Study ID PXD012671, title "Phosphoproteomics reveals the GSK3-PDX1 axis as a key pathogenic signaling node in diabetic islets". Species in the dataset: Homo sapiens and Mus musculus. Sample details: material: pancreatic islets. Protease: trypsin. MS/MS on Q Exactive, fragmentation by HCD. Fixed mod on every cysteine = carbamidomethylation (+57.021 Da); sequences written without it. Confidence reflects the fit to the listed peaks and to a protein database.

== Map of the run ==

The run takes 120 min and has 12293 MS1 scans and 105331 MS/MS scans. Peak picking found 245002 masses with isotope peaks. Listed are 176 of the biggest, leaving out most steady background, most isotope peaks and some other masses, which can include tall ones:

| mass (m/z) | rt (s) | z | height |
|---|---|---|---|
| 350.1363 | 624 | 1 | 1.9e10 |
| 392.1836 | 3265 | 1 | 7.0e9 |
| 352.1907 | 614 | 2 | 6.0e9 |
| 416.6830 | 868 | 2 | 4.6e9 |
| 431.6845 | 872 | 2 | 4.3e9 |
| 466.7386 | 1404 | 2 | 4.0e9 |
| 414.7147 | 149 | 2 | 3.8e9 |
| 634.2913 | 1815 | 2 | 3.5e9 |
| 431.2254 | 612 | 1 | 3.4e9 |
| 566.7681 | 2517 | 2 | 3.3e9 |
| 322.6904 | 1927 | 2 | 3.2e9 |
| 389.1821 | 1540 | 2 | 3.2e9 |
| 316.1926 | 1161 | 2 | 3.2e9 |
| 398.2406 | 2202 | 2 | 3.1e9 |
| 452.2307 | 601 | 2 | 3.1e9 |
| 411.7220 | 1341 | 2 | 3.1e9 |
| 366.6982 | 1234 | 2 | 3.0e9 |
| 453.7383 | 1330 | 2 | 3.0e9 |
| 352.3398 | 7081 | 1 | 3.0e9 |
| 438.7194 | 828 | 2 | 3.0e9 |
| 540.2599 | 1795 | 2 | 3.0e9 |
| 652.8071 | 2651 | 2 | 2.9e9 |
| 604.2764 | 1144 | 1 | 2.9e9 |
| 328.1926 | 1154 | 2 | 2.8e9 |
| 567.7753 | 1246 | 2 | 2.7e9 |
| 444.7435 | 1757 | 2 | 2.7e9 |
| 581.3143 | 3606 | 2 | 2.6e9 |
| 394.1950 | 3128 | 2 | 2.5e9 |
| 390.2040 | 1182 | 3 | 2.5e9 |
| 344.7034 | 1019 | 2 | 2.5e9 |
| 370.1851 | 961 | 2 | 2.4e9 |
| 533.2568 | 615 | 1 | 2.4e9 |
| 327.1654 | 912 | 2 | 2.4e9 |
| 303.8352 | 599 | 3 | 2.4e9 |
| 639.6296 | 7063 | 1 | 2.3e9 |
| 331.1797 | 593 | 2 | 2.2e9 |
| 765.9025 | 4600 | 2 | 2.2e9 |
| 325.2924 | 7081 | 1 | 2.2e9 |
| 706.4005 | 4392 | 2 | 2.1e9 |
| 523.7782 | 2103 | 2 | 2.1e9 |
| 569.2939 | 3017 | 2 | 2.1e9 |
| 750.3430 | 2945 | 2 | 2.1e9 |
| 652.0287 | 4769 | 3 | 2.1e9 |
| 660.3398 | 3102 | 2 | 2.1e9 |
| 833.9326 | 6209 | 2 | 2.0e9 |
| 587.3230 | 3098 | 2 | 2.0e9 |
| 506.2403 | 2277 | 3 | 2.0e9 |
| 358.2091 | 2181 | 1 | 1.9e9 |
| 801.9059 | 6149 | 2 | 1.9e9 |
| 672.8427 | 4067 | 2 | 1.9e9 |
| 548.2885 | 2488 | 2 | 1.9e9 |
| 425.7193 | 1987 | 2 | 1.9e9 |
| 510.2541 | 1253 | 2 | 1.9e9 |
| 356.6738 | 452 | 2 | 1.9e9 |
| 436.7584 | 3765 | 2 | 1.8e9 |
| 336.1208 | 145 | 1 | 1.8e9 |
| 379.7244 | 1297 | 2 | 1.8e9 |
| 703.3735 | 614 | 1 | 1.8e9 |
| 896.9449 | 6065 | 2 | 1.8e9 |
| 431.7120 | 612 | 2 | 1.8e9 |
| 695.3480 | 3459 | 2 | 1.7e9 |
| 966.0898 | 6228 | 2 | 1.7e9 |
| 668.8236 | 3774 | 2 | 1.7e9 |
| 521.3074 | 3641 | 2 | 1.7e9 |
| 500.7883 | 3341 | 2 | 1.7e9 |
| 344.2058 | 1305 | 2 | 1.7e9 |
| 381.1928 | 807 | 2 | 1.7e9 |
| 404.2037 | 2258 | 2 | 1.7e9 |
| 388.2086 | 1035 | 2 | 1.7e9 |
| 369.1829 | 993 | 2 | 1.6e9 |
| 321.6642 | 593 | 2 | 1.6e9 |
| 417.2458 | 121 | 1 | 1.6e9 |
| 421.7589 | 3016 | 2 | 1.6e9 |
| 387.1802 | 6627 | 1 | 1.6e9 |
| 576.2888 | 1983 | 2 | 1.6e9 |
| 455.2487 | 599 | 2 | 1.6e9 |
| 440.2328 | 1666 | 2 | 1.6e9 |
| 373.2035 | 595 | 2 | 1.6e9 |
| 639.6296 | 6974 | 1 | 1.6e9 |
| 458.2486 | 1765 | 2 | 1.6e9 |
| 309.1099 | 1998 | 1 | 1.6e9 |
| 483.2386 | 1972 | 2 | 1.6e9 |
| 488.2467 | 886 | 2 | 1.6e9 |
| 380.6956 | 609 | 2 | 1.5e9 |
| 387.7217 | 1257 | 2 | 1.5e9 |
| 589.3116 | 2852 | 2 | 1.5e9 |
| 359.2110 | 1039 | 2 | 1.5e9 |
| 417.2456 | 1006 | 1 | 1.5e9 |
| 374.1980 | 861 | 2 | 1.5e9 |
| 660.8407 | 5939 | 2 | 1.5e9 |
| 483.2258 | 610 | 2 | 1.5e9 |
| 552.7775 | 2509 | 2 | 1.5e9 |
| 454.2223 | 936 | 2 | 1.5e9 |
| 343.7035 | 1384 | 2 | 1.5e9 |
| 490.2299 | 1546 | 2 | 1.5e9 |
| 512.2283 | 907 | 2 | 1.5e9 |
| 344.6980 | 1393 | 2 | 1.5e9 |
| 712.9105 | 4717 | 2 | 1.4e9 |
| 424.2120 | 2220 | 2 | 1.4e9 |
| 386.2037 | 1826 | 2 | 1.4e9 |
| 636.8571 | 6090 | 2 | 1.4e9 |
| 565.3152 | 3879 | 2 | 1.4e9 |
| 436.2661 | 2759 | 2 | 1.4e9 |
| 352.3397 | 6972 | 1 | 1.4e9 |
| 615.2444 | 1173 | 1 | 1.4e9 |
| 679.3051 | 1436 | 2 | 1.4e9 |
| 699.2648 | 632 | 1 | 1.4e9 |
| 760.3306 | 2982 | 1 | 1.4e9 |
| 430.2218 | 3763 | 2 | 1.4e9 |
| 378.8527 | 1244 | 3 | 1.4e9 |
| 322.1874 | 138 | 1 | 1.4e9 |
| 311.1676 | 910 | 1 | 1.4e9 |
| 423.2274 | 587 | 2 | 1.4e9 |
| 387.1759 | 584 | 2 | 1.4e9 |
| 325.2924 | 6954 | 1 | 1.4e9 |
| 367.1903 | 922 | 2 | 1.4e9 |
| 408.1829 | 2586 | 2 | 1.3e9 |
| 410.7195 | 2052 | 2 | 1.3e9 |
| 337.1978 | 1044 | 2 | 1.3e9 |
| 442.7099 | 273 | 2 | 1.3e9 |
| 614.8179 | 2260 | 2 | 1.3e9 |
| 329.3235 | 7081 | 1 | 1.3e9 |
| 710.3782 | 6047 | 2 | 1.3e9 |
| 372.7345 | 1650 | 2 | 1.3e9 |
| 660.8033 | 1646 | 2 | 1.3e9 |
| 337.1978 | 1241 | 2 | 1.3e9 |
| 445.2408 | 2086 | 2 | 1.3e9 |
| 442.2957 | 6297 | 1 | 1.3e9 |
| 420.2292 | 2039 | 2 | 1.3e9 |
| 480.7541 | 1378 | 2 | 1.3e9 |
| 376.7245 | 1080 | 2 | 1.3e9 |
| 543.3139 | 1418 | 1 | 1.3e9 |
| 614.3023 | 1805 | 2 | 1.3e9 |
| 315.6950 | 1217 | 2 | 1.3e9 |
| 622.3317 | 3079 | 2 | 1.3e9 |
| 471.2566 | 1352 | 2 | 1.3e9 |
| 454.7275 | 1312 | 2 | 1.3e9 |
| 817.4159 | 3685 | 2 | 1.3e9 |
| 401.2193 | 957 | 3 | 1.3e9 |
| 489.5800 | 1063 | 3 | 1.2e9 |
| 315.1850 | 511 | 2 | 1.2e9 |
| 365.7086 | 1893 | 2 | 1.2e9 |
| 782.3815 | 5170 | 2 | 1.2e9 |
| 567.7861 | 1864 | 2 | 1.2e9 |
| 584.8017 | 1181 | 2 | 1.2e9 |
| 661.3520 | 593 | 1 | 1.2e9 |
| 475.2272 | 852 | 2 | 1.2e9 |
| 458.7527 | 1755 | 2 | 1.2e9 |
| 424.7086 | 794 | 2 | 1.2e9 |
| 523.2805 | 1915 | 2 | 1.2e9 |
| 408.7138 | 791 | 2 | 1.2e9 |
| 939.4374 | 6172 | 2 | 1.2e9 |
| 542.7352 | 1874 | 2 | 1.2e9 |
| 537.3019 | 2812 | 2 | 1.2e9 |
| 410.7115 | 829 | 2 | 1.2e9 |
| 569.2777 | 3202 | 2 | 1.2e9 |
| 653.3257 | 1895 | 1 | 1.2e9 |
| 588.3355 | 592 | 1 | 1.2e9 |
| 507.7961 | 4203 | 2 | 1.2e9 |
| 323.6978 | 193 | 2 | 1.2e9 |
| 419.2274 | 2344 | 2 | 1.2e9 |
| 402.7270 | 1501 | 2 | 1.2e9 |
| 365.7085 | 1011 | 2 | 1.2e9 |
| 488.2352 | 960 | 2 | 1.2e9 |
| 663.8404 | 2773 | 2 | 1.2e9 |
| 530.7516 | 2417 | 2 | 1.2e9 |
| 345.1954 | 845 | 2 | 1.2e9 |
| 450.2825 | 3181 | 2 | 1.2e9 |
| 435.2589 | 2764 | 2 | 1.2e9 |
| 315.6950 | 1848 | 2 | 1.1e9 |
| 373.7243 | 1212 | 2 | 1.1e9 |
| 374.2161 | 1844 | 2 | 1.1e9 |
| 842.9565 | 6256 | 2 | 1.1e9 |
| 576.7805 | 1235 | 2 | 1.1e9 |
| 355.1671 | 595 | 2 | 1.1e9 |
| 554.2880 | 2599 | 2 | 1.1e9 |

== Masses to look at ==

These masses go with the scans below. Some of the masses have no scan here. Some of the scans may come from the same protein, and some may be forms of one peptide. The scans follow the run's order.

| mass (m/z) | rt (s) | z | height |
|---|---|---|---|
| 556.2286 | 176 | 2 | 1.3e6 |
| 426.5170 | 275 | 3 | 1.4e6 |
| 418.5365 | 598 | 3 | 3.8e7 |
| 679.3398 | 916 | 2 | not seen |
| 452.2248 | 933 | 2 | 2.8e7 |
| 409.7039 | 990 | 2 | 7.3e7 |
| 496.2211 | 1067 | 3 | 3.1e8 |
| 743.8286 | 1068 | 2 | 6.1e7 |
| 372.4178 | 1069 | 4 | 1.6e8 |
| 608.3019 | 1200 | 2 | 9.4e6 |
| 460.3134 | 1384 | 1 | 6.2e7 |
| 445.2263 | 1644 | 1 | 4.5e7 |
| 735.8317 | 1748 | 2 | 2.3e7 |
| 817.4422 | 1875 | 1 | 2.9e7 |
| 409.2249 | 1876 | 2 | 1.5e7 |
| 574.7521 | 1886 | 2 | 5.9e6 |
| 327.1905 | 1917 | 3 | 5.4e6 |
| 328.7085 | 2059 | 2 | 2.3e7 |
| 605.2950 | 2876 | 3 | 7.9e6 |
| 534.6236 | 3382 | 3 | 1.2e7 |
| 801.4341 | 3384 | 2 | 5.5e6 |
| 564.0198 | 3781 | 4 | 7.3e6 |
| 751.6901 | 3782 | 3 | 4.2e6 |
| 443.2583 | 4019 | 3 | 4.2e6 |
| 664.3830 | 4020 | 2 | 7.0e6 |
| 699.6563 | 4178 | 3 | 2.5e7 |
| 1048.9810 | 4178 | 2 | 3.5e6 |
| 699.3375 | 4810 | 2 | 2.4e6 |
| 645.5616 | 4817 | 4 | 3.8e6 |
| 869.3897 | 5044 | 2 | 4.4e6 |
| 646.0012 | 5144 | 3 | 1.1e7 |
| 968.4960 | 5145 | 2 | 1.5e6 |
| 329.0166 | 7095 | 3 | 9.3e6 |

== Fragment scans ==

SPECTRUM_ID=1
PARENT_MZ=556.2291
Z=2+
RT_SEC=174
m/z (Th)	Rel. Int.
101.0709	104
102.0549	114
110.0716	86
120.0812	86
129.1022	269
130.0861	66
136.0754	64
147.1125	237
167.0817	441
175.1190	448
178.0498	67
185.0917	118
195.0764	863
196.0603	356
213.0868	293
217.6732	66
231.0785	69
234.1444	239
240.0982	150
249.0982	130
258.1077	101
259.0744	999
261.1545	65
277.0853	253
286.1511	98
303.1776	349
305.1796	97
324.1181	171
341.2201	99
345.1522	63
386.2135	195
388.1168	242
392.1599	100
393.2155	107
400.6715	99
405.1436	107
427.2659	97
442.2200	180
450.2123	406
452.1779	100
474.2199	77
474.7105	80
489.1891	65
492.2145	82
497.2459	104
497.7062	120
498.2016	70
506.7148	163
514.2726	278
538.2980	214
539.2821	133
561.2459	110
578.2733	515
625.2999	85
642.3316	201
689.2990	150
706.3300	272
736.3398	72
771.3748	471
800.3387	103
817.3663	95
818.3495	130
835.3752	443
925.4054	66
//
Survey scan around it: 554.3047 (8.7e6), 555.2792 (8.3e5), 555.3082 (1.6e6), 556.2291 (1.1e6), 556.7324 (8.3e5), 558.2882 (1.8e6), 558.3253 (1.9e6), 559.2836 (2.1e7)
Suggested sequence: EM(+15.99)EQQM(+15.99)QR (prob. 0.99)
Protein: Carnitine O-palmitoyltransferase 1, liver isoform (CPT1A, P50416)
Fragment ions:
- 101.0709: imm(Q)
- 102.0549: a(1)
- 175.1190: y(1)
- 213.0868: b(2)-CH4SO
- 259.0744: b(2)-H2O
- 277.0853: b(2)
- 286.1511: y(2)-NH3
- 303.1776: y(2)
- 345.1522: y(5)-NH3++
- 386.2135: y(3)-CH4SO
- 388.1168: b(3)-H2O
- 405.1436: int(M(+15.99)EQ)
- 450.2123: y(3)
- 514.2726: y(4)-CH4SO
- 561.2459: y(4)-NH3
- 578.2733: y(4)
- 642.3316: y(5)-CH4SO
- 689.2990: y(5)-NH3
- 706.3300: y(5)
- 771.3748: y(6)-CH4SO
- 817.3663: y(6)-H2O
- 818.3495: y(6)-NH3
- 835.3752: y(6)

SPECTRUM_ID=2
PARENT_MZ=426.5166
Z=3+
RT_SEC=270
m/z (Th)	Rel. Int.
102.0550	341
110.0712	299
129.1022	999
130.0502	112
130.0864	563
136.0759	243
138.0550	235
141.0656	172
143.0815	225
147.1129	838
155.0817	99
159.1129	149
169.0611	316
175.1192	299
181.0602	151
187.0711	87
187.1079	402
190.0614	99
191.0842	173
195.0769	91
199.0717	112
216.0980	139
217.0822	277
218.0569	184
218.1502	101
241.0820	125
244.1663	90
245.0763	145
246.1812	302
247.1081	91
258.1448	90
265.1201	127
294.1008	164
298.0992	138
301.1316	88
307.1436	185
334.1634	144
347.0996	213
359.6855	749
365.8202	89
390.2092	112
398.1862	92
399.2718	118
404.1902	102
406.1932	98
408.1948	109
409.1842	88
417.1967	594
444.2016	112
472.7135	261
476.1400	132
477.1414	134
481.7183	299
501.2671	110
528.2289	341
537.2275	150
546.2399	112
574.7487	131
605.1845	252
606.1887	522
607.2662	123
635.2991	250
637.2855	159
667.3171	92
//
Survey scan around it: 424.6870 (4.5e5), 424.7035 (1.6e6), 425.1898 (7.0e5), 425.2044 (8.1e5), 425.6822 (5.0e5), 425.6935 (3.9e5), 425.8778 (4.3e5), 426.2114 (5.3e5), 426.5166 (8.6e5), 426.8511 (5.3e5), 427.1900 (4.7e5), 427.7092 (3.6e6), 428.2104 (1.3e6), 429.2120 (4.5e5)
Suggested sequence: EGEEDGRDQSR (prob. 0.99)
Protein: Metastasis-associated protein MTA1 (MTA1, Q13330)
Fragment ions:
- 102.0550: a(1)
- 169.0611: b(2)-H2O
- 175.1192: y(1)
- 187.0711: b(2)
- 359.6855: y(6)++
- 390.2092: y(3)
- 408.1948: y(7)-H2O++
- 417.1967: y(7)++
- 472.7135: y(8)-H2O++
- 481.7183: y(8)++
- 546.2399: y(9)++
- 574.7487: y(10)++

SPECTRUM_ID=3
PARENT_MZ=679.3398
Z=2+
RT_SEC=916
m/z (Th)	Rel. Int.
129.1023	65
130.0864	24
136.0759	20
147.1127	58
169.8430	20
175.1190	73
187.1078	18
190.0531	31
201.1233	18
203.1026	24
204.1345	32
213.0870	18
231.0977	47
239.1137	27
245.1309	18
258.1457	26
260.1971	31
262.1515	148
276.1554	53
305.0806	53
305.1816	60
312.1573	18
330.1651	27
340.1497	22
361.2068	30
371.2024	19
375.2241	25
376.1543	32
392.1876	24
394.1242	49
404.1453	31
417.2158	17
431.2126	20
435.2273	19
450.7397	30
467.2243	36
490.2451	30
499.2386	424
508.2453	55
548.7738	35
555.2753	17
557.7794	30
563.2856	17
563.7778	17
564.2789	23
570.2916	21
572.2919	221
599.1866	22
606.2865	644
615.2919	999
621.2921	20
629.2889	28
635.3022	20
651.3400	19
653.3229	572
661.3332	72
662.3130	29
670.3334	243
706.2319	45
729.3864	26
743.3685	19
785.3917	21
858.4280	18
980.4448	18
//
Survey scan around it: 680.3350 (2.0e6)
Suggested sequence: VDREERPDVDK (prob. 0.99)
Protein: Spermatogenesis-associated protein 20 (SPATA20, Q8TB22)
Fragment ions:
- 129.1023: y(1)-H2O
- 130.0864: y(1)-NH3
- 147.1127: y(1)
- 187.1078: a(2)
- 312.1573: int(PDV)
- 361.2068: y(3)
- 371.2024: b(3)
- 499.2386: b(8)++
- 548.7738: b(9)++
- 555.2753: y(5)-H2O
- 563.2856: y(9)-H2O++
- 563.7778: y(9)-NH3++
- 564.2789: y(9)-NH3++ isotope
- 572.2919: y(9)++
- 606.2865: b(10)++
- 621.2921: y(10)-NH3++
- 629.2889: b(5)
- 670.3334: parent-H2O++
- 729.3864: y(6)
- 785.3917: b(6)
- 858.4280: y(7)
- 980.4448: b(8)-NH3

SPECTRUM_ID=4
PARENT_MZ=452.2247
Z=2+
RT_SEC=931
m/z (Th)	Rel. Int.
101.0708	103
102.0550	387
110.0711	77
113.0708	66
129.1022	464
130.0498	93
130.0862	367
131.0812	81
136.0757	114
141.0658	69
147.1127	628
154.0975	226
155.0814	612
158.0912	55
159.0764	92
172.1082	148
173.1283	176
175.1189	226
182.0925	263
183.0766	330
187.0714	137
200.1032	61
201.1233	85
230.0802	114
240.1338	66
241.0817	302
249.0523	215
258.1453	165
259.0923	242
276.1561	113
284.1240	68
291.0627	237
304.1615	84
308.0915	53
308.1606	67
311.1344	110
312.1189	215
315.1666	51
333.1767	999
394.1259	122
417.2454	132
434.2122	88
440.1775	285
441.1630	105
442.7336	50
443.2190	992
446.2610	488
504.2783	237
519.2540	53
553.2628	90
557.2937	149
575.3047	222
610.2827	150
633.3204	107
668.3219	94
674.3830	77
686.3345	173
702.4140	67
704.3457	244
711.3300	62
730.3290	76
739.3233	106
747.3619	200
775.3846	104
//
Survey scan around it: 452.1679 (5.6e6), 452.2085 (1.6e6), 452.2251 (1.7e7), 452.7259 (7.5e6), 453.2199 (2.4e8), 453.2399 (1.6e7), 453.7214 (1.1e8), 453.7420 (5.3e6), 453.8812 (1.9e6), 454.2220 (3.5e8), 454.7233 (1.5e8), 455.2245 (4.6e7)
Suggested sequence: QAEEIGEK (prob. 0.99)
Protein: Plectin (PLEC, Q15149)
Fragment ions:
- 101.0708: a(1)
- 102.0550: imm(E)
- 129.1022: y(1)-H2O
- 130.0862: y(1)-NH3
- 147.1127: y(1)
- 159.0764: int(GE-CO)
- 172.1082: a(2)
- 182.0925: b(2)-H2O
- 183.0766: b(2)-NH3
- 187.0714: int(GE)
- 200.1032: b(2)
- 241.0817: int(EE-H2O)
- 258.1453: y(2)-H2O
- 259.0923: int(EE)
- 276.1561: y(2)
- 311.1344: b(3)-H2O
- 312.1189: b(3)-NH3
- 315.1666: y(3)-H2O
- 333.1767: y(3)
- 440.1775: b(4)-H2O
- 441.1630: b(4)-NH3
- 443.2190: parent-H2O++
- 446.2610: y(4)
- 553.2628: b(5)-H2O
- 557.2937: y(5)-H2O
- 575.3047: y(5)
- 610.2827: b(6)-H2O
- 686.3345: y(6)-H2O
- 704.3457: y(6)
- 739.3233: b(7)-H2O
- 775.3846: y(7)

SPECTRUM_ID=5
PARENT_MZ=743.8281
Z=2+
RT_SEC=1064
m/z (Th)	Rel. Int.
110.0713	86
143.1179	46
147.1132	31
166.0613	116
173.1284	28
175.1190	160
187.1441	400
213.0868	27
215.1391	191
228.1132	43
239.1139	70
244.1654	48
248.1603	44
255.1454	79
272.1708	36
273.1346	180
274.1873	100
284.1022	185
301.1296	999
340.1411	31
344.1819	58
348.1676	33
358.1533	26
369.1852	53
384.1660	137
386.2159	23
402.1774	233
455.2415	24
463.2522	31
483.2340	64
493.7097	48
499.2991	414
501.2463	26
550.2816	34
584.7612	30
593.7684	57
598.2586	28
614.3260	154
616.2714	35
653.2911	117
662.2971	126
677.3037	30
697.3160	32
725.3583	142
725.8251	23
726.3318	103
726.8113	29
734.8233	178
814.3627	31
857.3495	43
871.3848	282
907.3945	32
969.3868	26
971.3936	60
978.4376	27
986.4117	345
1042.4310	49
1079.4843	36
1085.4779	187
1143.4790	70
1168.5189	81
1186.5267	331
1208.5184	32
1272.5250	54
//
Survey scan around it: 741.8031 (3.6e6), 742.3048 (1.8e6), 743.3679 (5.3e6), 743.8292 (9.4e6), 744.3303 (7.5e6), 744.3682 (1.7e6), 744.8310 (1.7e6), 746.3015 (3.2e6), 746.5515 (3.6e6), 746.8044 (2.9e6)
Suggested sequence: TLETANCM(+15.99)SSQTK (prob. 0.99)
Protein: Carnitine O-palmitoyltransferase 1, liver isoform (CPT1A, P50416)
Fragment ions:
- 147.1132: y(1)
- 187.1441: a(2)
- 215.1391: b(2)
- 248.1603: y(2)
- 344.1819: b(3)
- 463.2522: y(4)
- 550.2816: y(5)
- 697.3160: y(6)
- 734.8233: parent-H2O++
- 857.3495: y(7)
- 907.3945: y(8)-CH4SO
- 971.3936: y(8)
- 978.4376: y(9)-CH4SO
- 1042.4310: y(9)
- 1079.4843: y(10)-CH4SO
- 1143.4790: y(10)
- 1208.5184: y(11)-CH4SO
- 1272.5250: y(11)

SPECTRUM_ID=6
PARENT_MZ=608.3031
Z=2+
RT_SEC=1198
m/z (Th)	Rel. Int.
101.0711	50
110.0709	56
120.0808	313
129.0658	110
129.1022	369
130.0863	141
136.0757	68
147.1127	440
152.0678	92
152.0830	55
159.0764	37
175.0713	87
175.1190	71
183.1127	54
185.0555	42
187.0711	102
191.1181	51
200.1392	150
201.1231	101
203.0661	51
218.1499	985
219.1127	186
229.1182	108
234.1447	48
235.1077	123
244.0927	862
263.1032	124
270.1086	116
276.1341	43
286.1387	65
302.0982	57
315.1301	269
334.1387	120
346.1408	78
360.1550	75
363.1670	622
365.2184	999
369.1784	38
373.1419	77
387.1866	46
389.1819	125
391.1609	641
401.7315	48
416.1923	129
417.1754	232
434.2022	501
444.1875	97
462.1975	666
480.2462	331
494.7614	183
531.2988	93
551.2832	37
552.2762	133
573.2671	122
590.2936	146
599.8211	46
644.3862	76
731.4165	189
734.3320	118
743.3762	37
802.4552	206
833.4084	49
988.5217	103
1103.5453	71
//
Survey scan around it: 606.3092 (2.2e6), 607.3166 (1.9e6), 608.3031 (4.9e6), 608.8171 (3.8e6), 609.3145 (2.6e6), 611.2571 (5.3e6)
Suggested sequence: unassigned
Seems to contain ions of: LDGEASINNRK, 2+, precursor 608.82. Ions: y(1) 147.1127, b(2) 229.1182, b(3) 286.1387, y(4) 531.2988, y(5) 644.3862, y(6) 731.4165, y(7) 802.4552, y(9) 988.5217, y(10) 1103.5453

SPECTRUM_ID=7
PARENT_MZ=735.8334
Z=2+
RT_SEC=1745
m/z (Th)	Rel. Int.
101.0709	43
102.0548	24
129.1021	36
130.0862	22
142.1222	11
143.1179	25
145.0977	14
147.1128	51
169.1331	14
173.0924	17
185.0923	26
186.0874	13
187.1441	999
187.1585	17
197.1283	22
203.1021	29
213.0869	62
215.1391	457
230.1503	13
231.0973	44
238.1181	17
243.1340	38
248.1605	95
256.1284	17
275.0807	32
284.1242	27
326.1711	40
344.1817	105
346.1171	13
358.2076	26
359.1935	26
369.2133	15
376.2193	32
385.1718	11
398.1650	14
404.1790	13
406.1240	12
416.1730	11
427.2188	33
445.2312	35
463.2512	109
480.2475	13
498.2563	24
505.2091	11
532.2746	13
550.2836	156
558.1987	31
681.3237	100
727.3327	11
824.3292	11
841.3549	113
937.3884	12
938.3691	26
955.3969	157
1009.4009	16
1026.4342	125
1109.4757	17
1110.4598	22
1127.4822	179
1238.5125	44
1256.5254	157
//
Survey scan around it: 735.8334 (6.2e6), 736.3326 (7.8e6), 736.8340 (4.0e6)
Relative to scan 5, this peptide measures about 15.99 Da lighter. Shared peaks include that scan's b(2), b(3), y(1), y(2), y(4) and y(5). Shifted by that mass: scan 5's y(6) to 681.3237, y(7) to 841.3549, y(8) to 955.3969, y(9) to 1026.4342, y(10) to 1127.4822.
Suggested sequence: TLETANCMSSQTK (prob. 0.99)
Protein: Carnitine O-palmitoyltransferase 1, liver isoform (CPT1A, P50416)
Fragment ions:
- 101.0709: imm(Q)
- 102.0548: imm(E)
- 129.1021: y(1)-H2O
- 130.0862: y(1)-NH3
- 145.0977: int(TA-CO)
- 147.1128: y(1)
- 173.0924: int(TA)
- 186.0874: int(AN)
- 187.1441: a(2)
- 197.1283: b(2)-H2O
- 203.1021: int(ET-CO)
- 213.0869: int(ET-H2O)
- 215.1391: b(2)
- 230.1503: y(2)-H2O
- 231.0973: int(ET)
- 243.1340: int(LE)
- 248.1605: y(2)
- 275.0807: int(NC)
- 326.1711: b(3)-H2O
- 344.1817: b(3)
- 346.1171: int(ANC)
- 358.2076: y(3)-H2O
- 359.1935: y(3)-NH3
- 376.2193: y(3)
- 404.1790: int(SSQT)
- 406.1240: int(NCM)
- 427.2188: b(4)-H2O
- 445.2312: b(4)
- 463.2512: y(4)
- 498.2563: b(5)-H2O
- 505.2091: y(9)-NH3++
- 532.2746: y(5)-H2O
- 550.2836: y(5)
- 681.3237: y(6)
- 824.3292: y(7)-NH3
- 841.3549: y(7)
- 937.3884: y(8)-H2O
- 938.3691: y(8)-NH3
- 955.3969: y(8)
- 1009.4009: y(9)-NH3
- 1026.4342: y(9)
- 1109.4757: y(10)-H2O
- 1110.4598: y(10)-NH3
- 1127.4822: y(10)
- 1238.5125: y(11)-H2O
- 1256.5254: y(11)

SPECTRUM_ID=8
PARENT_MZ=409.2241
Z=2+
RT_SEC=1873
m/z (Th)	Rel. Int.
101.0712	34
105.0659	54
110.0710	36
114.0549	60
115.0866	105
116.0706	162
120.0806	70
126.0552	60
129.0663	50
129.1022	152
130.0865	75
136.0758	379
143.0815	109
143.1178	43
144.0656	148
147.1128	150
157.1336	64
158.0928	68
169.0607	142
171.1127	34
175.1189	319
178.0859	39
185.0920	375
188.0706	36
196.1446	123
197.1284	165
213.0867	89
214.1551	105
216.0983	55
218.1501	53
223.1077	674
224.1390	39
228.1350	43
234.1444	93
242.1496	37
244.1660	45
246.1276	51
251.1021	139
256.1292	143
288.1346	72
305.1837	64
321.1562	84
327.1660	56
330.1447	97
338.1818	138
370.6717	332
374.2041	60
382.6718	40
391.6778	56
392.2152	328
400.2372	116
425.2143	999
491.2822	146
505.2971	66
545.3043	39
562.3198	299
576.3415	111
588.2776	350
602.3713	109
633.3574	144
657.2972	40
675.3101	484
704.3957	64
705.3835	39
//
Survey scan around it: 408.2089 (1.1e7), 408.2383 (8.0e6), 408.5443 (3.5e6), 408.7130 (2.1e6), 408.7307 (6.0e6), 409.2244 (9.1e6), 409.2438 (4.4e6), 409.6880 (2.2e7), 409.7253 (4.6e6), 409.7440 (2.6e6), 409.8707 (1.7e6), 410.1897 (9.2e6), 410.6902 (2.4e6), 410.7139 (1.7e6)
Suggested sequence: (+42.01)-AAAAVSSAK (prob. 0.99)
Protein: 5-formyltetrahydrofolate cyclo-ligase (MTHFS, P49914)
Fragment ions:
- 114.0549: b(1)
- 129.1022: y(1)-H2O
- 130.0865: y(1)-NH3
- 147.1128: y(1)
- 185.0920: b(2)
- 218.1501: y(2)
- 228.1350: a(3)
- 242.1496: int(AAV)
- 256.1292: b(3)
- 305.1837: y(3)
- 327.1660: b(4)
- 374.2041: y(4)-H2O
- 392.2152: y(4)
- 491.2822: y(5)
- 562.3198: y(6)
- 633.3574: y(7)
- 704.3957: y(8)

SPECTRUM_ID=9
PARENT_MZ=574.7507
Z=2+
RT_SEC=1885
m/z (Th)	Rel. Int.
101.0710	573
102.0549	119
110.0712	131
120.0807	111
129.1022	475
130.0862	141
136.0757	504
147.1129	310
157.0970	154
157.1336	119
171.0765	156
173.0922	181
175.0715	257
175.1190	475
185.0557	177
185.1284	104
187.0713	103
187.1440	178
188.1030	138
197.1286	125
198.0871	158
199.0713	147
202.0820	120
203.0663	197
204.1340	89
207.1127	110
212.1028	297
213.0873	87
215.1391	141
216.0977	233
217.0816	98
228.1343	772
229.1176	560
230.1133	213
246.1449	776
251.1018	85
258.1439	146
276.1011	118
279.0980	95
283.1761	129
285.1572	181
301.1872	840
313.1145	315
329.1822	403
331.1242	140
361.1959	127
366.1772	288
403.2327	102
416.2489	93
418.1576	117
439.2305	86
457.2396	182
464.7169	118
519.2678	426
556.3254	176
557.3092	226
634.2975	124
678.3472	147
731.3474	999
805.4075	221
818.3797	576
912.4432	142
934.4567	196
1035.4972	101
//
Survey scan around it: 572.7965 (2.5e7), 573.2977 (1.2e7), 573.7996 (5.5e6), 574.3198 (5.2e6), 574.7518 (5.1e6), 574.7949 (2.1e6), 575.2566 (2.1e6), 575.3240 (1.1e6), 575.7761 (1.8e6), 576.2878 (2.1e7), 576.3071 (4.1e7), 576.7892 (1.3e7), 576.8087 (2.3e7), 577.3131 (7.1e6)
Suggested sequence: DSQSPDSAWR (prob. 0.99)
Protein: Isoform 11 of Sorbin and SH3 domain-containing protein 2 (SORBS2, O94875-11) (or a close relative)
Fragment ions:
- 101.0710: imm(Q)
- 175.0715: a(2)
- 175.1190: y(1)
- 185.0557: b(2)-H2O
- 203.0663: b(2)
- 313.1145: b(3)-H2O
- 331.1242: b(3)
- 361.1959: y(2)
- 366.1772: y(6)++
- 418.1576: b(4)
- 464.7169: y(8)-H2O++
- 519.2678: y(4)
- 634.2975: y(5)
- 731.3474: y(6)
- 818.3797: y(7)

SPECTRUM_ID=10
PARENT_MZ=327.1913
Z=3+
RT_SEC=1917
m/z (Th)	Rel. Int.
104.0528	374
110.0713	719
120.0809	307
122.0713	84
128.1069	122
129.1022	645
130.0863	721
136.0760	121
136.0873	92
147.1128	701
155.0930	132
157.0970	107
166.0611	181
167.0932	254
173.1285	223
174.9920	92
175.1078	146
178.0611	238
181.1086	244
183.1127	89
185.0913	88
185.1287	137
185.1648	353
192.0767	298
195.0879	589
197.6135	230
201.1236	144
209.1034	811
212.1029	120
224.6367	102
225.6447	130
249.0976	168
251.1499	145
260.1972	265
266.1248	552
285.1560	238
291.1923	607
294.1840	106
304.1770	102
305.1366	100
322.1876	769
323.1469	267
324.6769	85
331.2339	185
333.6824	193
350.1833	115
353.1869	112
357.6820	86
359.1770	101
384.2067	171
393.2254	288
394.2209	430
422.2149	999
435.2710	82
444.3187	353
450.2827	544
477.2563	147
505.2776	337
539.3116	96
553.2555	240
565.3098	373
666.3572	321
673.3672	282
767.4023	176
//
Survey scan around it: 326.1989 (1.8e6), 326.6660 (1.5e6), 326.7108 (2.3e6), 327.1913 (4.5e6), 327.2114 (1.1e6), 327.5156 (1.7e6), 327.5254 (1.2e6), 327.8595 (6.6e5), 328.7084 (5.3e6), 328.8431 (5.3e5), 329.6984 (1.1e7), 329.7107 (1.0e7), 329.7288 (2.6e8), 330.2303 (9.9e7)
Suggested sequence: IVTTDFRK (prob. 0.99)
Protein: Lysosomal Pro-X carboxypeptidase (PRCP, P42785)
Fragment ions:
- 120.0809: imm(F)
- 129.1022: y(1)-H2O
- 130.0863: y(1)-NH3
- 147.1128: y(1)
- 185.1648: a(2)
- 225.6447: y(3)++
- 324.6769: y(5)-H2O++
- 333.6824: y(5)++
- 384.2067: y(6)++
- 450.2827: y(3)
- 565.3098: y(4)
- 666.3572: y(5)
- 767.4023: y(6)

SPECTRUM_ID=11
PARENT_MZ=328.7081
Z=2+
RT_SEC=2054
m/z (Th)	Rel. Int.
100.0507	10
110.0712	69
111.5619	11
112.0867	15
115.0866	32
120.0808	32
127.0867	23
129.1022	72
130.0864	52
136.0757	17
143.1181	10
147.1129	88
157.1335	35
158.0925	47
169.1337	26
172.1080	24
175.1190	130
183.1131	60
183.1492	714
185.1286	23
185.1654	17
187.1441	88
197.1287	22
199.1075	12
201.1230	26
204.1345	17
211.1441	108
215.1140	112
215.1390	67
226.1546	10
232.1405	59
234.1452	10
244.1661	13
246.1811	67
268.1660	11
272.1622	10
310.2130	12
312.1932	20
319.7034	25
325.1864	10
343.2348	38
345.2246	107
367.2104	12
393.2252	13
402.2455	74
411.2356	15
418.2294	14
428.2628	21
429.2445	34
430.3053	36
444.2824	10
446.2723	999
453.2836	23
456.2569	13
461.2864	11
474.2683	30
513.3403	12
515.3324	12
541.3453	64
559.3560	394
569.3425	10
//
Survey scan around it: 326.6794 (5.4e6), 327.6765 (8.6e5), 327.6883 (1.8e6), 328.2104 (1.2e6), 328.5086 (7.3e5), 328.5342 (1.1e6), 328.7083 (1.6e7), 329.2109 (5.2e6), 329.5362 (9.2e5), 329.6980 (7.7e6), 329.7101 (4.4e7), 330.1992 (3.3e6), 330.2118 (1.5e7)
Suggested sequence: LPGKGGK (prob. 0.70) / PLGKGGK (prob. 0.15) / something unlisted (prob. 0.15)
The order of two neighbouring residues is in doubt.
Protein: DNA topoisomerase 2-alpha (TOP2A, P11388) (or a close relative), if the peptide is right
Fragment ions for the first candidate:
- 129.1022: y(1)-H2O
- 130.0864: y(1)-NH3
- 147.1129: y(1)
- 183.1492: a(2)
- 204.1345: y(2)
- 211.1441: b(2)
- 268.1660: b(3)
- 319.7034: parent-H2O++
- 429.2445: y(5)-NH3
- 446.2723: y(5)
- 453.2836: b(5)

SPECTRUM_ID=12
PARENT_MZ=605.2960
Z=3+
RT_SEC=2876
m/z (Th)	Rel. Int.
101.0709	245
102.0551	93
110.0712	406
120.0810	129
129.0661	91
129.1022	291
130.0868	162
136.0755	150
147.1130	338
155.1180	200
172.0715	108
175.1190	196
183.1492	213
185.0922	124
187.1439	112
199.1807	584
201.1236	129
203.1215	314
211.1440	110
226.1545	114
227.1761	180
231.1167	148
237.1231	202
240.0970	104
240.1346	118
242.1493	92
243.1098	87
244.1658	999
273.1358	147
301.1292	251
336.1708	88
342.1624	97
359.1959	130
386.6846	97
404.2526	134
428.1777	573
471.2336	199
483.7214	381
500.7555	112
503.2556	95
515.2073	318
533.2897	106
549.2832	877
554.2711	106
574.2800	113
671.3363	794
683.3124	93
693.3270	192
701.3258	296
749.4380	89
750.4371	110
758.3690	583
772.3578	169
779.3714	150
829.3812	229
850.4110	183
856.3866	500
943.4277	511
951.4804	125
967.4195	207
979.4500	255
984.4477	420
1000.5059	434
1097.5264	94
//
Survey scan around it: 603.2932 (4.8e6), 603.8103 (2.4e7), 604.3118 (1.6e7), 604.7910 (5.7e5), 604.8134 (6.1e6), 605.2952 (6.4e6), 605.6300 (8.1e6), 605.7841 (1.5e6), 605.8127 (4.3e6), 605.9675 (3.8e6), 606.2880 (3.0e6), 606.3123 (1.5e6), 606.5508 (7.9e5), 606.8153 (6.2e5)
Suggested sequence: HYGLTEAGNISPSQDPK (prob. 0.99)
Protein: Spermatogenesis-associated protein 20 (SPATA20, Q8TB22)
Fragment ions:
- 101.0709: imm(Q)
- 102.0551: imm(E)
- 110.0712: imm(H)
- 129.1022: y(1)-H2O
- 130.0868: y(1)-NH3
- 136.0755: imm(Y)
- 147.1130: y(1)
- 226.1545: y(2)-H2O
- 243.1098: int(AGN)
- 244.1658: y(2)
- 273.1358: a(2)
- 301.1292: b(2)
- 336.1708: y(6)++
- 342.1624: y(3)-NH3
- 359.1959: y(3)
- 386.6846: b(7)++
- 428.1777: int(PSQD)
- 471.2336: b(4)
- 554.2711: b(5)-H2O
- 574.2800: y(5)
- 671.3363: y(6)
- 683.3124: b(6)-H2O
- 701.3258: b(6)
- 758.3690: y(7)
- 772.3578: b(7)
- 829.3812: b(8)
- 943.4277: b(9)
Probably co-isolated: LLQYCETGVK, 2+, precursor 605.81. Ions: b(2) 227.1761, y(4) 404.2526, y(5) 533.2897, y(6) 693.3270, y(7) 856.3866, y(8) 984.4477, y(9) 1097.5264

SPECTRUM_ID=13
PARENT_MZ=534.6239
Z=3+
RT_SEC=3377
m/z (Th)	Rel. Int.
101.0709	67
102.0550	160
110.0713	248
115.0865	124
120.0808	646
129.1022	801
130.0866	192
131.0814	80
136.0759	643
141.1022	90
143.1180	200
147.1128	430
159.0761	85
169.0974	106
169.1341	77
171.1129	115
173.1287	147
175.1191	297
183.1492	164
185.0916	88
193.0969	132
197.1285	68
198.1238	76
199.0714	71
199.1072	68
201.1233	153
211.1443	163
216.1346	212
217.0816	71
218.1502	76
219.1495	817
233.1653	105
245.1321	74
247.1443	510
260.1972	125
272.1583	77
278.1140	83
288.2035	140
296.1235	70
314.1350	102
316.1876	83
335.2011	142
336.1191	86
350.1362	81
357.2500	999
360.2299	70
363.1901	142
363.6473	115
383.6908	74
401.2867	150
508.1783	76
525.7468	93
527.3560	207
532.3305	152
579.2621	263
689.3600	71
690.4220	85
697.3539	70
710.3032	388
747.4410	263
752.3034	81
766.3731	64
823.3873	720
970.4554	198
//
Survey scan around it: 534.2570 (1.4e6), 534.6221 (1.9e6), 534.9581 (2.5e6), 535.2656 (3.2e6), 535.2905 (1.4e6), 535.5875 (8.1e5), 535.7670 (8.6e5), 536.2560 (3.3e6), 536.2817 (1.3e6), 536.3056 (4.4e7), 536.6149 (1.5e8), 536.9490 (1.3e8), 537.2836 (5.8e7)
Suggested sequence: SKPAPSESAGYGIPLK (prob. 0.99)
Protein: Receptor expression-enhancing protein 3 (REEP3, Q6NUK4)
Fragment ions:
- 102.0550: imm(E)
- 129.1022: y(1)-H2O
- 130.0866: y(1)-NH3
- 136.0759: imm(Y)
- 147.1128: y(1)
- 198.1238: b(2)-H2O
- 199.1072: b(2)-NH3
- 216.1346: b(2)
- 260.1972: y(2)
- 278.1140: int(GYG)
- 296.1235: int(PSE-H2O)
- 314.1350: int(PSE)
- 357.2500: y(3)
- 383.6908: b(8)-H2O++
- 527.3560: y(5)
- 690.4220: y(6)
- 697.3539: b(7)
- 747.4410: y(7)
- 766.3731: b(8)-H2O
Probably co-isolated: VFLMSESEK, 2+, precursor 535.27. Ions: b(2) 247.1443, b(3) 360.2299, y(3) 363.1901, y(5) 579.2621, y(6) 710.3032, y(7) 823.3873, y(8) 970.4554

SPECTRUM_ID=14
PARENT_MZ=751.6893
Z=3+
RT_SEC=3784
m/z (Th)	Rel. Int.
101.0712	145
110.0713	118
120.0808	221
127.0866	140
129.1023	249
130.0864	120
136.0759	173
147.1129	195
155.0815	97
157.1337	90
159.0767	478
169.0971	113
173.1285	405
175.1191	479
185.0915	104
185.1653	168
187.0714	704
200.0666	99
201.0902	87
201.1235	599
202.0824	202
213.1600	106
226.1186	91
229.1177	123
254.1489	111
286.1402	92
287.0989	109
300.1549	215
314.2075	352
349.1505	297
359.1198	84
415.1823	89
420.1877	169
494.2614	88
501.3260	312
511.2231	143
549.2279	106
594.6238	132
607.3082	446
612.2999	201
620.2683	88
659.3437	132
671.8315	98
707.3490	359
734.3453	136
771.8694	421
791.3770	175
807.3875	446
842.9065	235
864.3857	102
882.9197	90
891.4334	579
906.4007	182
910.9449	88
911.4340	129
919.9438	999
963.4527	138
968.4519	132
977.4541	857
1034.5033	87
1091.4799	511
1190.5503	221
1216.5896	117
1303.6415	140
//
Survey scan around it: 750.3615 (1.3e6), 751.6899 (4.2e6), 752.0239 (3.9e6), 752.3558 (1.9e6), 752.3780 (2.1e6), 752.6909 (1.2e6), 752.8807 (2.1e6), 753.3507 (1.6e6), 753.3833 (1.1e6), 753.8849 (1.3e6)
Suggested sequence: DALDGPAAEAEPEHSFDGLRR (prob. 0.99)
Protein: Plectin (PLEC, Q15149)
Fragment ions:
- 110.0713: imm(H)
- 120.0808: imm(F)
- 127.0866: int(GP-CO)
- 155.0815: int(GP)
- 159.0767: a(2)
- 169.0971: int(PA)
- 175.1191: y(1)
- 187.0714: b(2)
- 201.1235: int(LD-CO)
- 226.1186: int(GPA)
- 229.1177: int(LD)
- 286.1402: int(LDG)
- 300.1549: b(3)
- 415.1823: b(4)
- 494.2614: y(8)++
- 501.3260: y(4)
- 607.3082: y(10)++
- 671.8315: y(11)++
- 707.3490: y(12)++
- 771.8694: y(13)++
- 807.3875: y(14)++
- 842.9065: y(15)++
- 882.9197: y(16)-NH3++
- 891.4334: y(16)++
- 910.9449: y(17)-H2O++
- 911.4340: y(17)-NH3++
- 919.9438: y(17)++
- 968.4519: y(18)-H2O++
- 977.4541: y(18)++

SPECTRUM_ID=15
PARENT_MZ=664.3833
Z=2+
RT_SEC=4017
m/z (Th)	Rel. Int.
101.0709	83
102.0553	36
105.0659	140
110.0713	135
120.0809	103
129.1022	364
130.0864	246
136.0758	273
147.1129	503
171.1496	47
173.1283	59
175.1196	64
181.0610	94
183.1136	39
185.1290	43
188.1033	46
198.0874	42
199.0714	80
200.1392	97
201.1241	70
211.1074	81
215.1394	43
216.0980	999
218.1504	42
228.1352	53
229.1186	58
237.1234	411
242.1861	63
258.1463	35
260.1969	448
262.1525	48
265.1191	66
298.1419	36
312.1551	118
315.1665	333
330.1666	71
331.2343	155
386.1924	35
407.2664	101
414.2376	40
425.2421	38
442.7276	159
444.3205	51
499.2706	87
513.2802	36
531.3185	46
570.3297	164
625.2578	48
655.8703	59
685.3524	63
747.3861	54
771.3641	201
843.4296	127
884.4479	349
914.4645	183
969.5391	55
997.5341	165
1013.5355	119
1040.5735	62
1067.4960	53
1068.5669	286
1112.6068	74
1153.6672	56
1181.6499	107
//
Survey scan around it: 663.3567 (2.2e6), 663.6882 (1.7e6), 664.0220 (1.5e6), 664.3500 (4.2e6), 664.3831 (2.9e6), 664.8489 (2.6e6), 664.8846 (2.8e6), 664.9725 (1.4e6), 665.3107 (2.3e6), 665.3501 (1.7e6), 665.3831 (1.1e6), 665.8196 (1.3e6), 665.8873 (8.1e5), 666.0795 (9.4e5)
Suggested sequence: RQVEEEILALK (prob. 0.99)
Protein: Plectin (PLEC, Q15149)
Fragment ions:
- 101.0709: imm(Q)
- 102.0553: imm(E)
- 129.1022: y(1)-H2O
- 130.0864: y(1)-NH3
- 147.1129: y(1)
- 242.1861: y(2)-H2O
- 260.1969: y(2)
- 331.2343: y(3)
- 442.7276: b(7)++
- 444.3205: y(4)
- 499.2706: b(8)++
- 513.2802: b(4)
- 655.8703: parent-NH3++
- 771.3641: b(6)
- 884.4479: b(7)
- 969.5391: a(8)
- 997.5341: b(8)
- 1040.5735: a(9)
- 1068.5669: b(9)
- 1181.6499: b(10)

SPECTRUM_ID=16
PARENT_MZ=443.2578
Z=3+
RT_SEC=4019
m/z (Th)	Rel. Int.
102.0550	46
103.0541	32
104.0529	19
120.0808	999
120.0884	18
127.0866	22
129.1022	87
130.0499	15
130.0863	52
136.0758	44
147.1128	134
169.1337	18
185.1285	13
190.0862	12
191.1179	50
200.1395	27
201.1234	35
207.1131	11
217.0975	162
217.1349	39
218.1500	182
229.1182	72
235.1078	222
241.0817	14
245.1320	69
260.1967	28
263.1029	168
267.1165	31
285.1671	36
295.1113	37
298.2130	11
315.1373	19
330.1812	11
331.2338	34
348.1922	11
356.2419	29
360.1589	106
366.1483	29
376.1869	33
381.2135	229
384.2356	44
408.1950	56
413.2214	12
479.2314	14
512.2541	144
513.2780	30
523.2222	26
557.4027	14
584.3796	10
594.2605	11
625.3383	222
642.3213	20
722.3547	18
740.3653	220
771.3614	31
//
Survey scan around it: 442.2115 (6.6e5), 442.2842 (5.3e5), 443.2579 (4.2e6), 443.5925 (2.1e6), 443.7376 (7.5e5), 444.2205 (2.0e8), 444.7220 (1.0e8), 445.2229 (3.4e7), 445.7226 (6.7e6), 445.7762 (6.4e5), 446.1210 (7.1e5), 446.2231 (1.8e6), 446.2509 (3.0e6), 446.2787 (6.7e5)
Same neutral mass as scan 15, at another charge and at about the same time. The peaks in common include that scan's b(4), b(6), y(1), y(2) and y(3).
Suggested sequence: RQVEEEILALK (prob. 0.90)
Protein: Plectin (PLEC, Q15149)
Fragment ions:
- 102.0550: imm(E)
- 129.1022: y(1)-H2O
- 130.0863: y(1)-NH3
- 147.1128: y(1)
- 260.1967: y(2)
- 285.1671: b(2)
- 331.2338: y(3)
- 356.2419: a(3)
- 384.2356: b(3)
- 513.2780: b(4)
- 557.4027: y(5)
- 642.3213: b(5)
- 771.3614: b(6)

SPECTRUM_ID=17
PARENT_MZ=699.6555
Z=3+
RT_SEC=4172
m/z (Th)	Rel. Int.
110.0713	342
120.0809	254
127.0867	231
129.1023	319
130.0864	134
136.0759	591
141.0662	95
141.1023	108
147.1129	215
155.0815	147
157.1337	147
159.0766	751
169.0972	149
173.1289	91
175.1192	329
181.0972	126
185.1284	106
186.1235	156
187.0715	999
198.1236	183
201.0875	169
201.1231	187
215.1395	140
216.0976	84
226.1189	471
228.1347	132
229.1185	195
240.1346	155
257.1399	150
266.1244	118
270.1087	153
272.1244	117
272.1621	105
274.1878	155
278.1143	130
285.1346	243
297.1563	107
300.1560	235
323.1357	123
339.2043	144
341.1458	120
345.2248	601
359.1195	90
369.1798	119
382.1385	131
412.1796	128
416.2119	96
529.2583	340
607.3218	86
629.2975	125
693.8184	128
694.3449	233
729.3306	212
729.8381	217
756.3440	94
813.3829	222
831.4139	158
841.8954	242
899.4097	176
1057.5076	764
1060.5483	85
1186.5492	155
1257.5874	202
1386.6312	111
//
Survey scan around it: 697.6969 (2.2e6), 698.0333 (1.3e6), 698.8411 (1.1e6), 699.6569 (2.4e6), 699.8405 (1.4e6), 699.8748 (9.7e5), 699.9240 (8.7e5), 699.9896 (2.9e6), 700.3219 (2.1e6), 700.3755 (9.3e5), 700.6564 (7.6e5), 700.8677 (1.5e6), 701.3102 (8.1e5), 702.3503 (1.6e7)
Compared with scan 14, the neutral mass is about 156.10 Da lighter. The peaks in common include that scan's b(2), b(3) and y(1). Shifted by that mass, divided by the ion's charge: scan 14's y(4) to 345.2248 (y(3) here), y(8)++ to 416.2119 (y(7)++ here), y(10)++ to 529.2583 (y(9)++ here), y(12)++ to 629.2975 (y(11)++ here), y(13)++ to 693.8184 (y(12)++ here).
Suggested sequence: DALDGPAAEAEPEHSFDGLR (prob. 0.99)
Protein: Plectin (PLEC, Q15149)
Fragment ions:
- 110.0713: imm(H)
- 120.0809: imm(F)
- 127.0867: int(GP-CO)
- 141.1023: int(PA-CO)
- 155.0815: int(GP)
- 157.1337: int(AL-CO)
- 159.0766: a(2)
- 169.0972: int(PA)
- 175.1192: y(1)
- 185.1284: int(AL)
- 187.0715: b(2)
- 201.0875: int(AE)
- 201.1231: int(LD-CO)
- 226.1189: int(GPA)
- 229.1185: int(LD)
- 240.1346: int(PAA)
- 270.1087: int(DGP)
- 272.1244: int(AAE)
- 272.1621: a(3)
- 297.1563: int(GPAA)
- 300.1560: b(3)
- 341.1458: int(DGPA)
- 345.2248: y(3)
- 369.1798: int(PAAE)
- 416.2119: y(7)++
- 529.2583: y(9)++
- 607.3218: y(5)
- 629.2975: y(11)++
- 693.8184: y(12)++
- 729.3306: y(13)++
- 729.8381: y(13)++ isotope
- 756.3440: y(14)-NH3++
- 813.3829: y(15)++
- 831.4139: y(7)
- 841.8954: y(16)++
- 899.4097: y(17)++
- 1057.5076: y(9)
- 1186.5492: y(10)
- 1257.5874: y(11)
- 1386.6312: y(12)

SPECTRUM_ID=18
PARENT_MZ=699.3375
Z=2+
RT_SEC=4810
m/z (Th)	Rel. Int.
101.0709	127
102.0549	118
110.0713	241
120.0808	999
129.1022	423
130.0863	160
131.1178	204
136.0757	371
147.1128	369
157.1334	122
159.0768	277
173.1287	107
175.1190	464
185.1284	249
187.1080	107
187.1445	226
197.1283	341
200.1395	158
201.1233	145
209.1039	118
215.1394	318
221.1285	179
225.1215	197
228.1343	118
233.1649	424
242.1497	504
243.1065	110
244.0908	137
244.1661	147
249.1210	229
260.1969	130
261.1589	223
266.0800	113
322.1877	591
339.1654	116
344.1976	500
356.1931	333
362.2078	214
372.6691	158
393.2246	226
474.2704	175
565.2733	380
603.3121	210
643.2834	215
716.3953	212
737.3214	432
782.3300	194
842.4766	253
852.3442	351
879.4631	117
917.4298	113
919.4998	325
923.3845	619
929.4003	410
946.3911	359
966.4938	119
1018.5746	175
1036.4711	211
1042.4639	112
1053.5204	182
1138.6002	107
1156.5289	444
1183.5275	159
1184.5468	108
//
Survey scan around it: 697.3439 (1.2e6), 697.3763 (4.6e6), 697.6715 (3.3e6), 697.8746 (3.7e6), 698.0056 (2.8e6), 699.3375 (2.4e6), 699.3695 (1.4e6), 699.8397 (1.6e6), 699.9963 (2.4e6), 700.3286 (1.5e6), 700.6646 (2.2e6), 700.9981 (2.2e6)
Suggested sequence: IQNIFSEEDFR (prob. 0.99)
Protein: 2-oxoglutarate and iron-dependent oxygenase domain-containing protein 3 (OGFOD3, Q6PK18)
Fragment ions:
- 101.0709: imm(Q)
- 102.0549: imm(E)
- 120.0808: imm(F)
- 175.1190: y(1)
- 225.1215: b(2)-NH3
- 242.1497: b(2)
- 322.1877: y(2)
- 339.1654: b(3)-NH3
- 356.1931: b(3)
- 782.3300: y(6)
- 929.4003: y(7)
- 1156.5289: y(9)

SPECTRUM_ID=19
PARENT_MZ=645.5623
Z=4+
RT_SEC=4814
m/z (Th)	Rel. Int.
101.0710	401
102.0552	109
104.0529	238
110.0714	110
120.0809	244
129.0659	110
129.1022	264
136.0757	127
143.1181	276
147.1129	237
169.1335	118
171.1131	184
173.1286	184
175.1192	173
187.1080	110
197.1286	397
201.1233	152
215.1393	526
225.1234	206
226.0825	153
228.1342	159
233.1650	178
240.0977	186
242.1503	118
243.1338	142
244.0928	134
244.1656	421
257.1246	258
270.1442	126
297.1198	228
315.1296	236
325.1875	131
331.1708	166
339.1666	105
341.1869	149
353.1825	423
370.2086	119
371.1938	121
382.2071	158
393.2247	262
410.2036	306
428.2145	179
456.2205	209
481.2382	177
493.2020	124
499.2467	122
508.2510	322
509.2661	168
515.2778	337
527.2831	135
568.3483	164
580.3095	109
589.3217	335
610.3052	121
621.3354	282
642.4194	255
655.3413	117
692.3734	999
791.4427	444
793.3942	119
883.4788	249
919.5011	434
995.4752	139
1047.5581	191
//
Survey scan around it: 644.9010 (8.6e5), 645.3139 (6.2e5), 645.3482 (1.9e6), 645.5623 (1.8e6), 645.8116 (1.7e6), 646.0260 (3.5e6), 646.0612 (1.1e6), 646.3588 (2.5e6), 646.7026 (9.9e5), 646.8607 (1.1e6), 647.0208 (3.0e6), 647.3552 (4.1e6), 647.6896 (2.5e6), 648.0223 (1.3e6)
Suggested sequence: not identified

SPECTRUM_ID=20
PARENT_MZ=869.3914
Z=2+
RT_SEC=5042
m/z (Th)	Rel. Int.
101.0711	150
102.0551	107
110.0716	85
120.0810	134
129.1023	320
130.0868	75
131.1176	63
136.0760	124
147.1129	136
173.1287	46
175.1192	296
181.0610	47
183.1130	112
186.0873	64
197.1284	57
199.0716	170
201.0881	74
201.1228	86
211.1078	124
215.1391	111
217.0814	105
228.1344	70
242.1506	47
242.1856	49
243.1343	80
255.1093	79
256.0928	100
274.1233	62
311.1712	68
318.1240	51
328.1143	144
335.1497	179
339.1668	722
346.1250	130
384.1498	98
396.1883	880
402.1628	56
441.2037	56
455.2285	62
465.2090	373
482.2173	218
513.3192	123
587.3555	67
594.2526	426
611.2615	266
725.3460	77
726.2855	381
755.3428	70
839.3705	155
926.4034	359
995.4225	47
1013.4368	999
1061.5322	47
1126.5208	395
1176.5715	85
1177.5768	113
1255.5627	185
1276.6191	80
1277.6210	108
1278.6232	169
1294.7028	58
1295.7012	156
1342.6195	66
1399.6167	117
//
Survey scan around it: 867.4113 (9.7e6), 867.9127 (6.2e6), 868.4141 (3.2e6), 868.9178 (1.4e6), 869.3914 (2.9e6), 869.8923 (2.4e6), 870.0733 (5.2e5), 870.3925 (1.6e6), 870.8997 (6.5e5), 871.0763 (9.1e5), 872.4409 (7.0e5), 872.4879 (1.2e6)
Suggested sequence: (-17.03)-QVQGSEISSIDEFCR (prob. 0.99)
Protein: Vacuolar protein sorting-associated protein 28 homolog (VPS28, Q9UK41)
Fragment ions:
- 101.0711: imm(Q)
- 102.0551: imm(E)
- 120.0810: imm(F)
- 173.1287: int(IS-CO)
- 175.1192: y(1)
- 183.1130: a(2)
- 186.0873: int(QG)
- 199.0716: int(SE-H2O)
- 201.1228: int(IS)
- 211.1078: b(2)
- 215.1391: int(EI-CO)
- 217.0814: int(SE)
- 228.1344: int(VQ)
- 243.1343: int(EI)
- 311.1712: a(3)
- 318.1240: y(2)-NH3
- 335.1497: y(2)
- 339.1668: b(3)
- 396.1883: b(4)
- 402.1628: int(QGSE)
- 465.2090: b(5)-H2O
- 482.2173: y(3)
- 594.2526: b(6)-H2O
- 611.2615: y(4)
- 725.3460: b(7)
- 726.2855: y(5)
- 755.3428: y(13)-H2O++
- 839.3705: y(6)
- 926.4034: y(7)
- 995.4225: y(8)-H2O
- 1013.4368: y(8)
- 1126.5208: y(9)
- 1255.5627: y(10)
- 1399.6167: y(12)

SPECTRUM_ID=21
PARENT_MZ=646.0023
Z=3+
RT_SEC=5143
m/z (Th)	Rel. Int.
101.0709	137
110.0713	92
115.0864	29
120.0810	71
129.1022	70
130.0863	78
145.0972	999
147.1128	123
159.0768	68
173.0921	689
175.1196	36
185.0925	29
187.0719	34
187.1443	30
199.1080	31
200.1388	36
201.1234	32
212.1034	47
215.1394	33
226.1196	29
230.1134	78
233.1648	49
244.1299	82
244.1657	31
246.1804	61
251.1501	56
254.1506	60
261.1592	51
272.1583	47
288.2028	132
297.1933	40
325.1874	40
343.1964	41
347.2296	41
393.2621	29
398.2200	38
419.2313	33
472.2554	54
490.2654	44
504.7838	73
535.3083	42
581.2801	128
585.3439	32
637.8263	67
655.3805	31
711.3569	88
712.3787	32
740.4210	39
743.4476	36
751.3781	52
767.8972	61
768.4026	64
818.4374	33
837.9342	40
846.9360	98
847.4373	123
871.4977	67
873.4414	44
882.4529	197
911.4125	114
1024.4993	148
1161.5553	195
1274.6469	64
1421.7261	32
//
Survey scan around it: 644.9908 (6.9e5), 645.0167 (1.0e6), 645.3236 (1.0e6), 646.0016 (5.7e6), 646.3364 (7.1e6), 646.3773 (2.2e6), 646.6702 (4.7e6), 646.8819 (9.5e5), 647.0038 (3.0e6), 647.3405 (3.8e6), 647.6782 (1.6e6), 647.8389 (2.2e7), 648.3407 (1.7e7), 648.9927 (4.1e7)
Suggested sequence: TAAGTLFIHLCSESTTVK (prob. 0.99)
Protein: ATP synthase mitochondrial F1 complex assembly factor 2 (ATPAF2, Q8N5M1)
Fragment ions:
- 110.0713: imm(H)
- 120.0810: imm(F)
- 129.1022: y(1)-H2O
- 130.0863: y(1)-NH3
- 145.0972: a(2)
- 147.1128: y(1)
- 159.0768: int(GT)
- 173.0921: b(2)
- 187.1443: int(TL-CO)
- 201.1234: int(TV)
- 212.1034: int(AGT-H2O)
- 215.1394: int(TL)
- 226.1196: b(3)-H2O
- 230.1134: int(AGT)
- 233.1648: int(LF-CO)
- 244.1299: b(3)
- 246.1804: y(2)
- 251.1501: int(IH)
- 254.1506: int(GTL-H2O)
- 261.1592: int(LF)
- 272.1583: int(GTL)
- 343.1964: int(AGTL)
- 347.2296: y(3)
- 398.2200: int(FIH)
- 419.2313: int(GTLF)
- 535.3083: y(5)
- 581.2801: y(10)++
- 637.8263: y(11)++
- 711.3569: y(12)++
- 751.3781: y(7)
- 767.8972: y(13)++
- 768.4026: y(13)++ isotope
- 837.9342: y(15)-H2O++
- 846.9360: y(15)++
- 847.4373: y(15)++ isotope
- 873.4414: y(16)-H2O++
- 882.4529: y(16)++
- 911.4125: y(8)
- 1024.4993: y(9)
- 1161.5553: y(10)
- 1274.6469: y(11)
- 1421.7261: y(12)

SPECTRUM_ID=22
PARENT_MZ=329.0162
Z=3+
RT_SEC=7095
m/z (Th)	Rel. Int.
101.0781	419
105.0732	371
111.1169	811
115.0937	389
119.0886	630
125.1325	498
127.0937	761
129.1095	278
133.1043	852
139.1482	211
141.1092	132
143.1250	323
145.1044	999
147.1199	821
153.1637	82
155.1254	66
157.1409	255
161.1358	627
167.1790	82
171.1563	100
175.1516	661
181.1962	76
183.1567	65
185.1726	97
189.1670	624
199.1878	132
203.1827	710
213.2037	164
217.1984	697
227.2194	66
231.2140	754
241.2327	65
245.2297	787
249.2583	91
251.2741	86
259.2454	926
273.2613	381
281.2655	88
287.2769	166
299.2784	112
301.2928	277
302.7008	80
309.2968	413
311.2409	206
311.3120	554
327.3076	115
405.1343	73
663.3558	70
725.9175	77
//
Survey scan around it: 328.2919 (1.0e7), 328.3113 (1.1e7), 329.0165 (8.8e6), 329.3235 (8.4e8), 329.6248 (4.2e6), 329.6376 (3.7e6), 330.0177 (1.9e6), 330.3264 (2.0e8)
Suggested sequence: unknown

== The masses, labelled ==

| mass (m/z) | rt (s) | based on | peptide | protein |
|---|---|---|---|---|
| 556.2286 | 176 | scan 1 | EM(+15.99)EQQM(+15.99)QR | CPT1A |
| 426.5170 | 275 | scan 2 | EGEEDGRDQSR | MTA1 |
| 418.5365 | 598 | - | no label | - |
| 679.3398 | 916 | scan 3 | VDREERPDVDK | SPATA20 |
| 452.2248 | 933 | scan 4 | QAEEIGEK | PLEC |
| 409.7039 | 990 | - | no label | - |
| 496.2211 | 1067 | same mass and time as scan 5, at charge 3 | TLETANCM(+15.99)SSQTK | CPT1A |
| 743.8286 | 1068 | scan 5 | TLETANCM(+15.99)SSQTK | CPT1A |
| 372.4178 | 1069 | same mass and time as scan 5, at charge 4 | TLETANCM(+15.99)SSQTK | CPT1A |
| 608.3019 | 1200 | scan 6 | no label | - |
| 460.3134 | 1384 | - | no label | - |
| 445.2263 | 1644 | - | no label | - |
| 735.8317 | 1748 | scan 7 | TLETANCMSSQTK | CPT1A |
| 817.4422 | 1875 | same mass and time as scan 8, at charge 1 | (+42.01)-AAAAVSSAK | MTHFS |
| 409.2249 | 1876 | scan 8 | (+42.01)-AAAAVSSAK | MTHFS |
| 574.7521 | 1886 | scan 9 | DSQSPDSAWR | SORBS2 (or a close relative) |
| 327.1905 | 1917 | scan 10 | IVTTDFRK | PRCP |
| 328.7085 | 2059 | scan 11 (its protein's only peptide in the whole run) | LPGKGGK (uncertain) | TOP2A (or a close relative), if the peptide is right (rests on one peptide) |
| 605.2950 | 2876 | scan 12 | HYGLTEAGNISPSQDPK | SPATA20 |
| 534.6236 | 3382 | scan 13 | SKPAPSESAGYGIPLK | REEP3 |
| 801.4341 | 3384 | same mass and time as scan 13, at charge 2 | SKPAPSESAGYGIPLK | REEP3 |
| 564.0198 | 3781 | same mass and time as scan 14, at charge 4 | DALDGPAAEAEPEHSFDGLRR | PLEC |
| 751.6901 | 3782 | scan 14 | DALDGPAAEAEPEHSFDGLRR | PLEC |
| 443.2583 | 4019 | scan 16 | RQVEEEILALK | PLEC |
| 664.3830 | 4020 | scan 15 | RQVEEEILALK | PLEC |
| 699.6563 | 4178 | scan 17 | DALDGPAAEAEPEHSFDGLR | PLEC |
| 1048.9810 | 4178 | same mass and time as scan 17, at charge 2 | DALDGPAAEAEPEHSFDGLR | PLEC |
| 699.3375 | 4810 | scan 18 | IQNIFSEEDFR | OGFOD3 |
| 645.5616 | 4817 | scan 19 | no label | - |
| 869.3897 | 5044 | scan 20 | (-17.03)-QVQGSEISSIDEFCR | VPS28 |
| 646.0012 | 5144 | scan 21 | TAAGTLFIHLCSESTTVK | ATPAF2 |
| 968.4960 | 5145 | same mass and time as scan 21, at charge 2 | TAAGTLFIHLCSESTTVK | ATPAF2 |
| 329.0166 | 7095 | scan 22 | no label | - |

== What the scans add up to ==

- Scans 1, 5 and 7: 2 peptides of Carnitine O-palmitoyltransferase 1, liver isoform (CPT1A, P50416). These scans cover residues 90-102 and 358-365 of its 773 residues.
- Scans 3 and 12: 2 peptides of Spermatogenesis-associated protein 20 (SPATA20, Q8TB22). These scans cover residues 139-149 and 432-448 of its 786 residues.
- Scans 4, 14, 15, 16 and 17: 4 peptides of Plectin (PLEC, Q15149). These scans cover residues 2058-2068, 2546-2553 and 2768-2788 of its 4684 residues.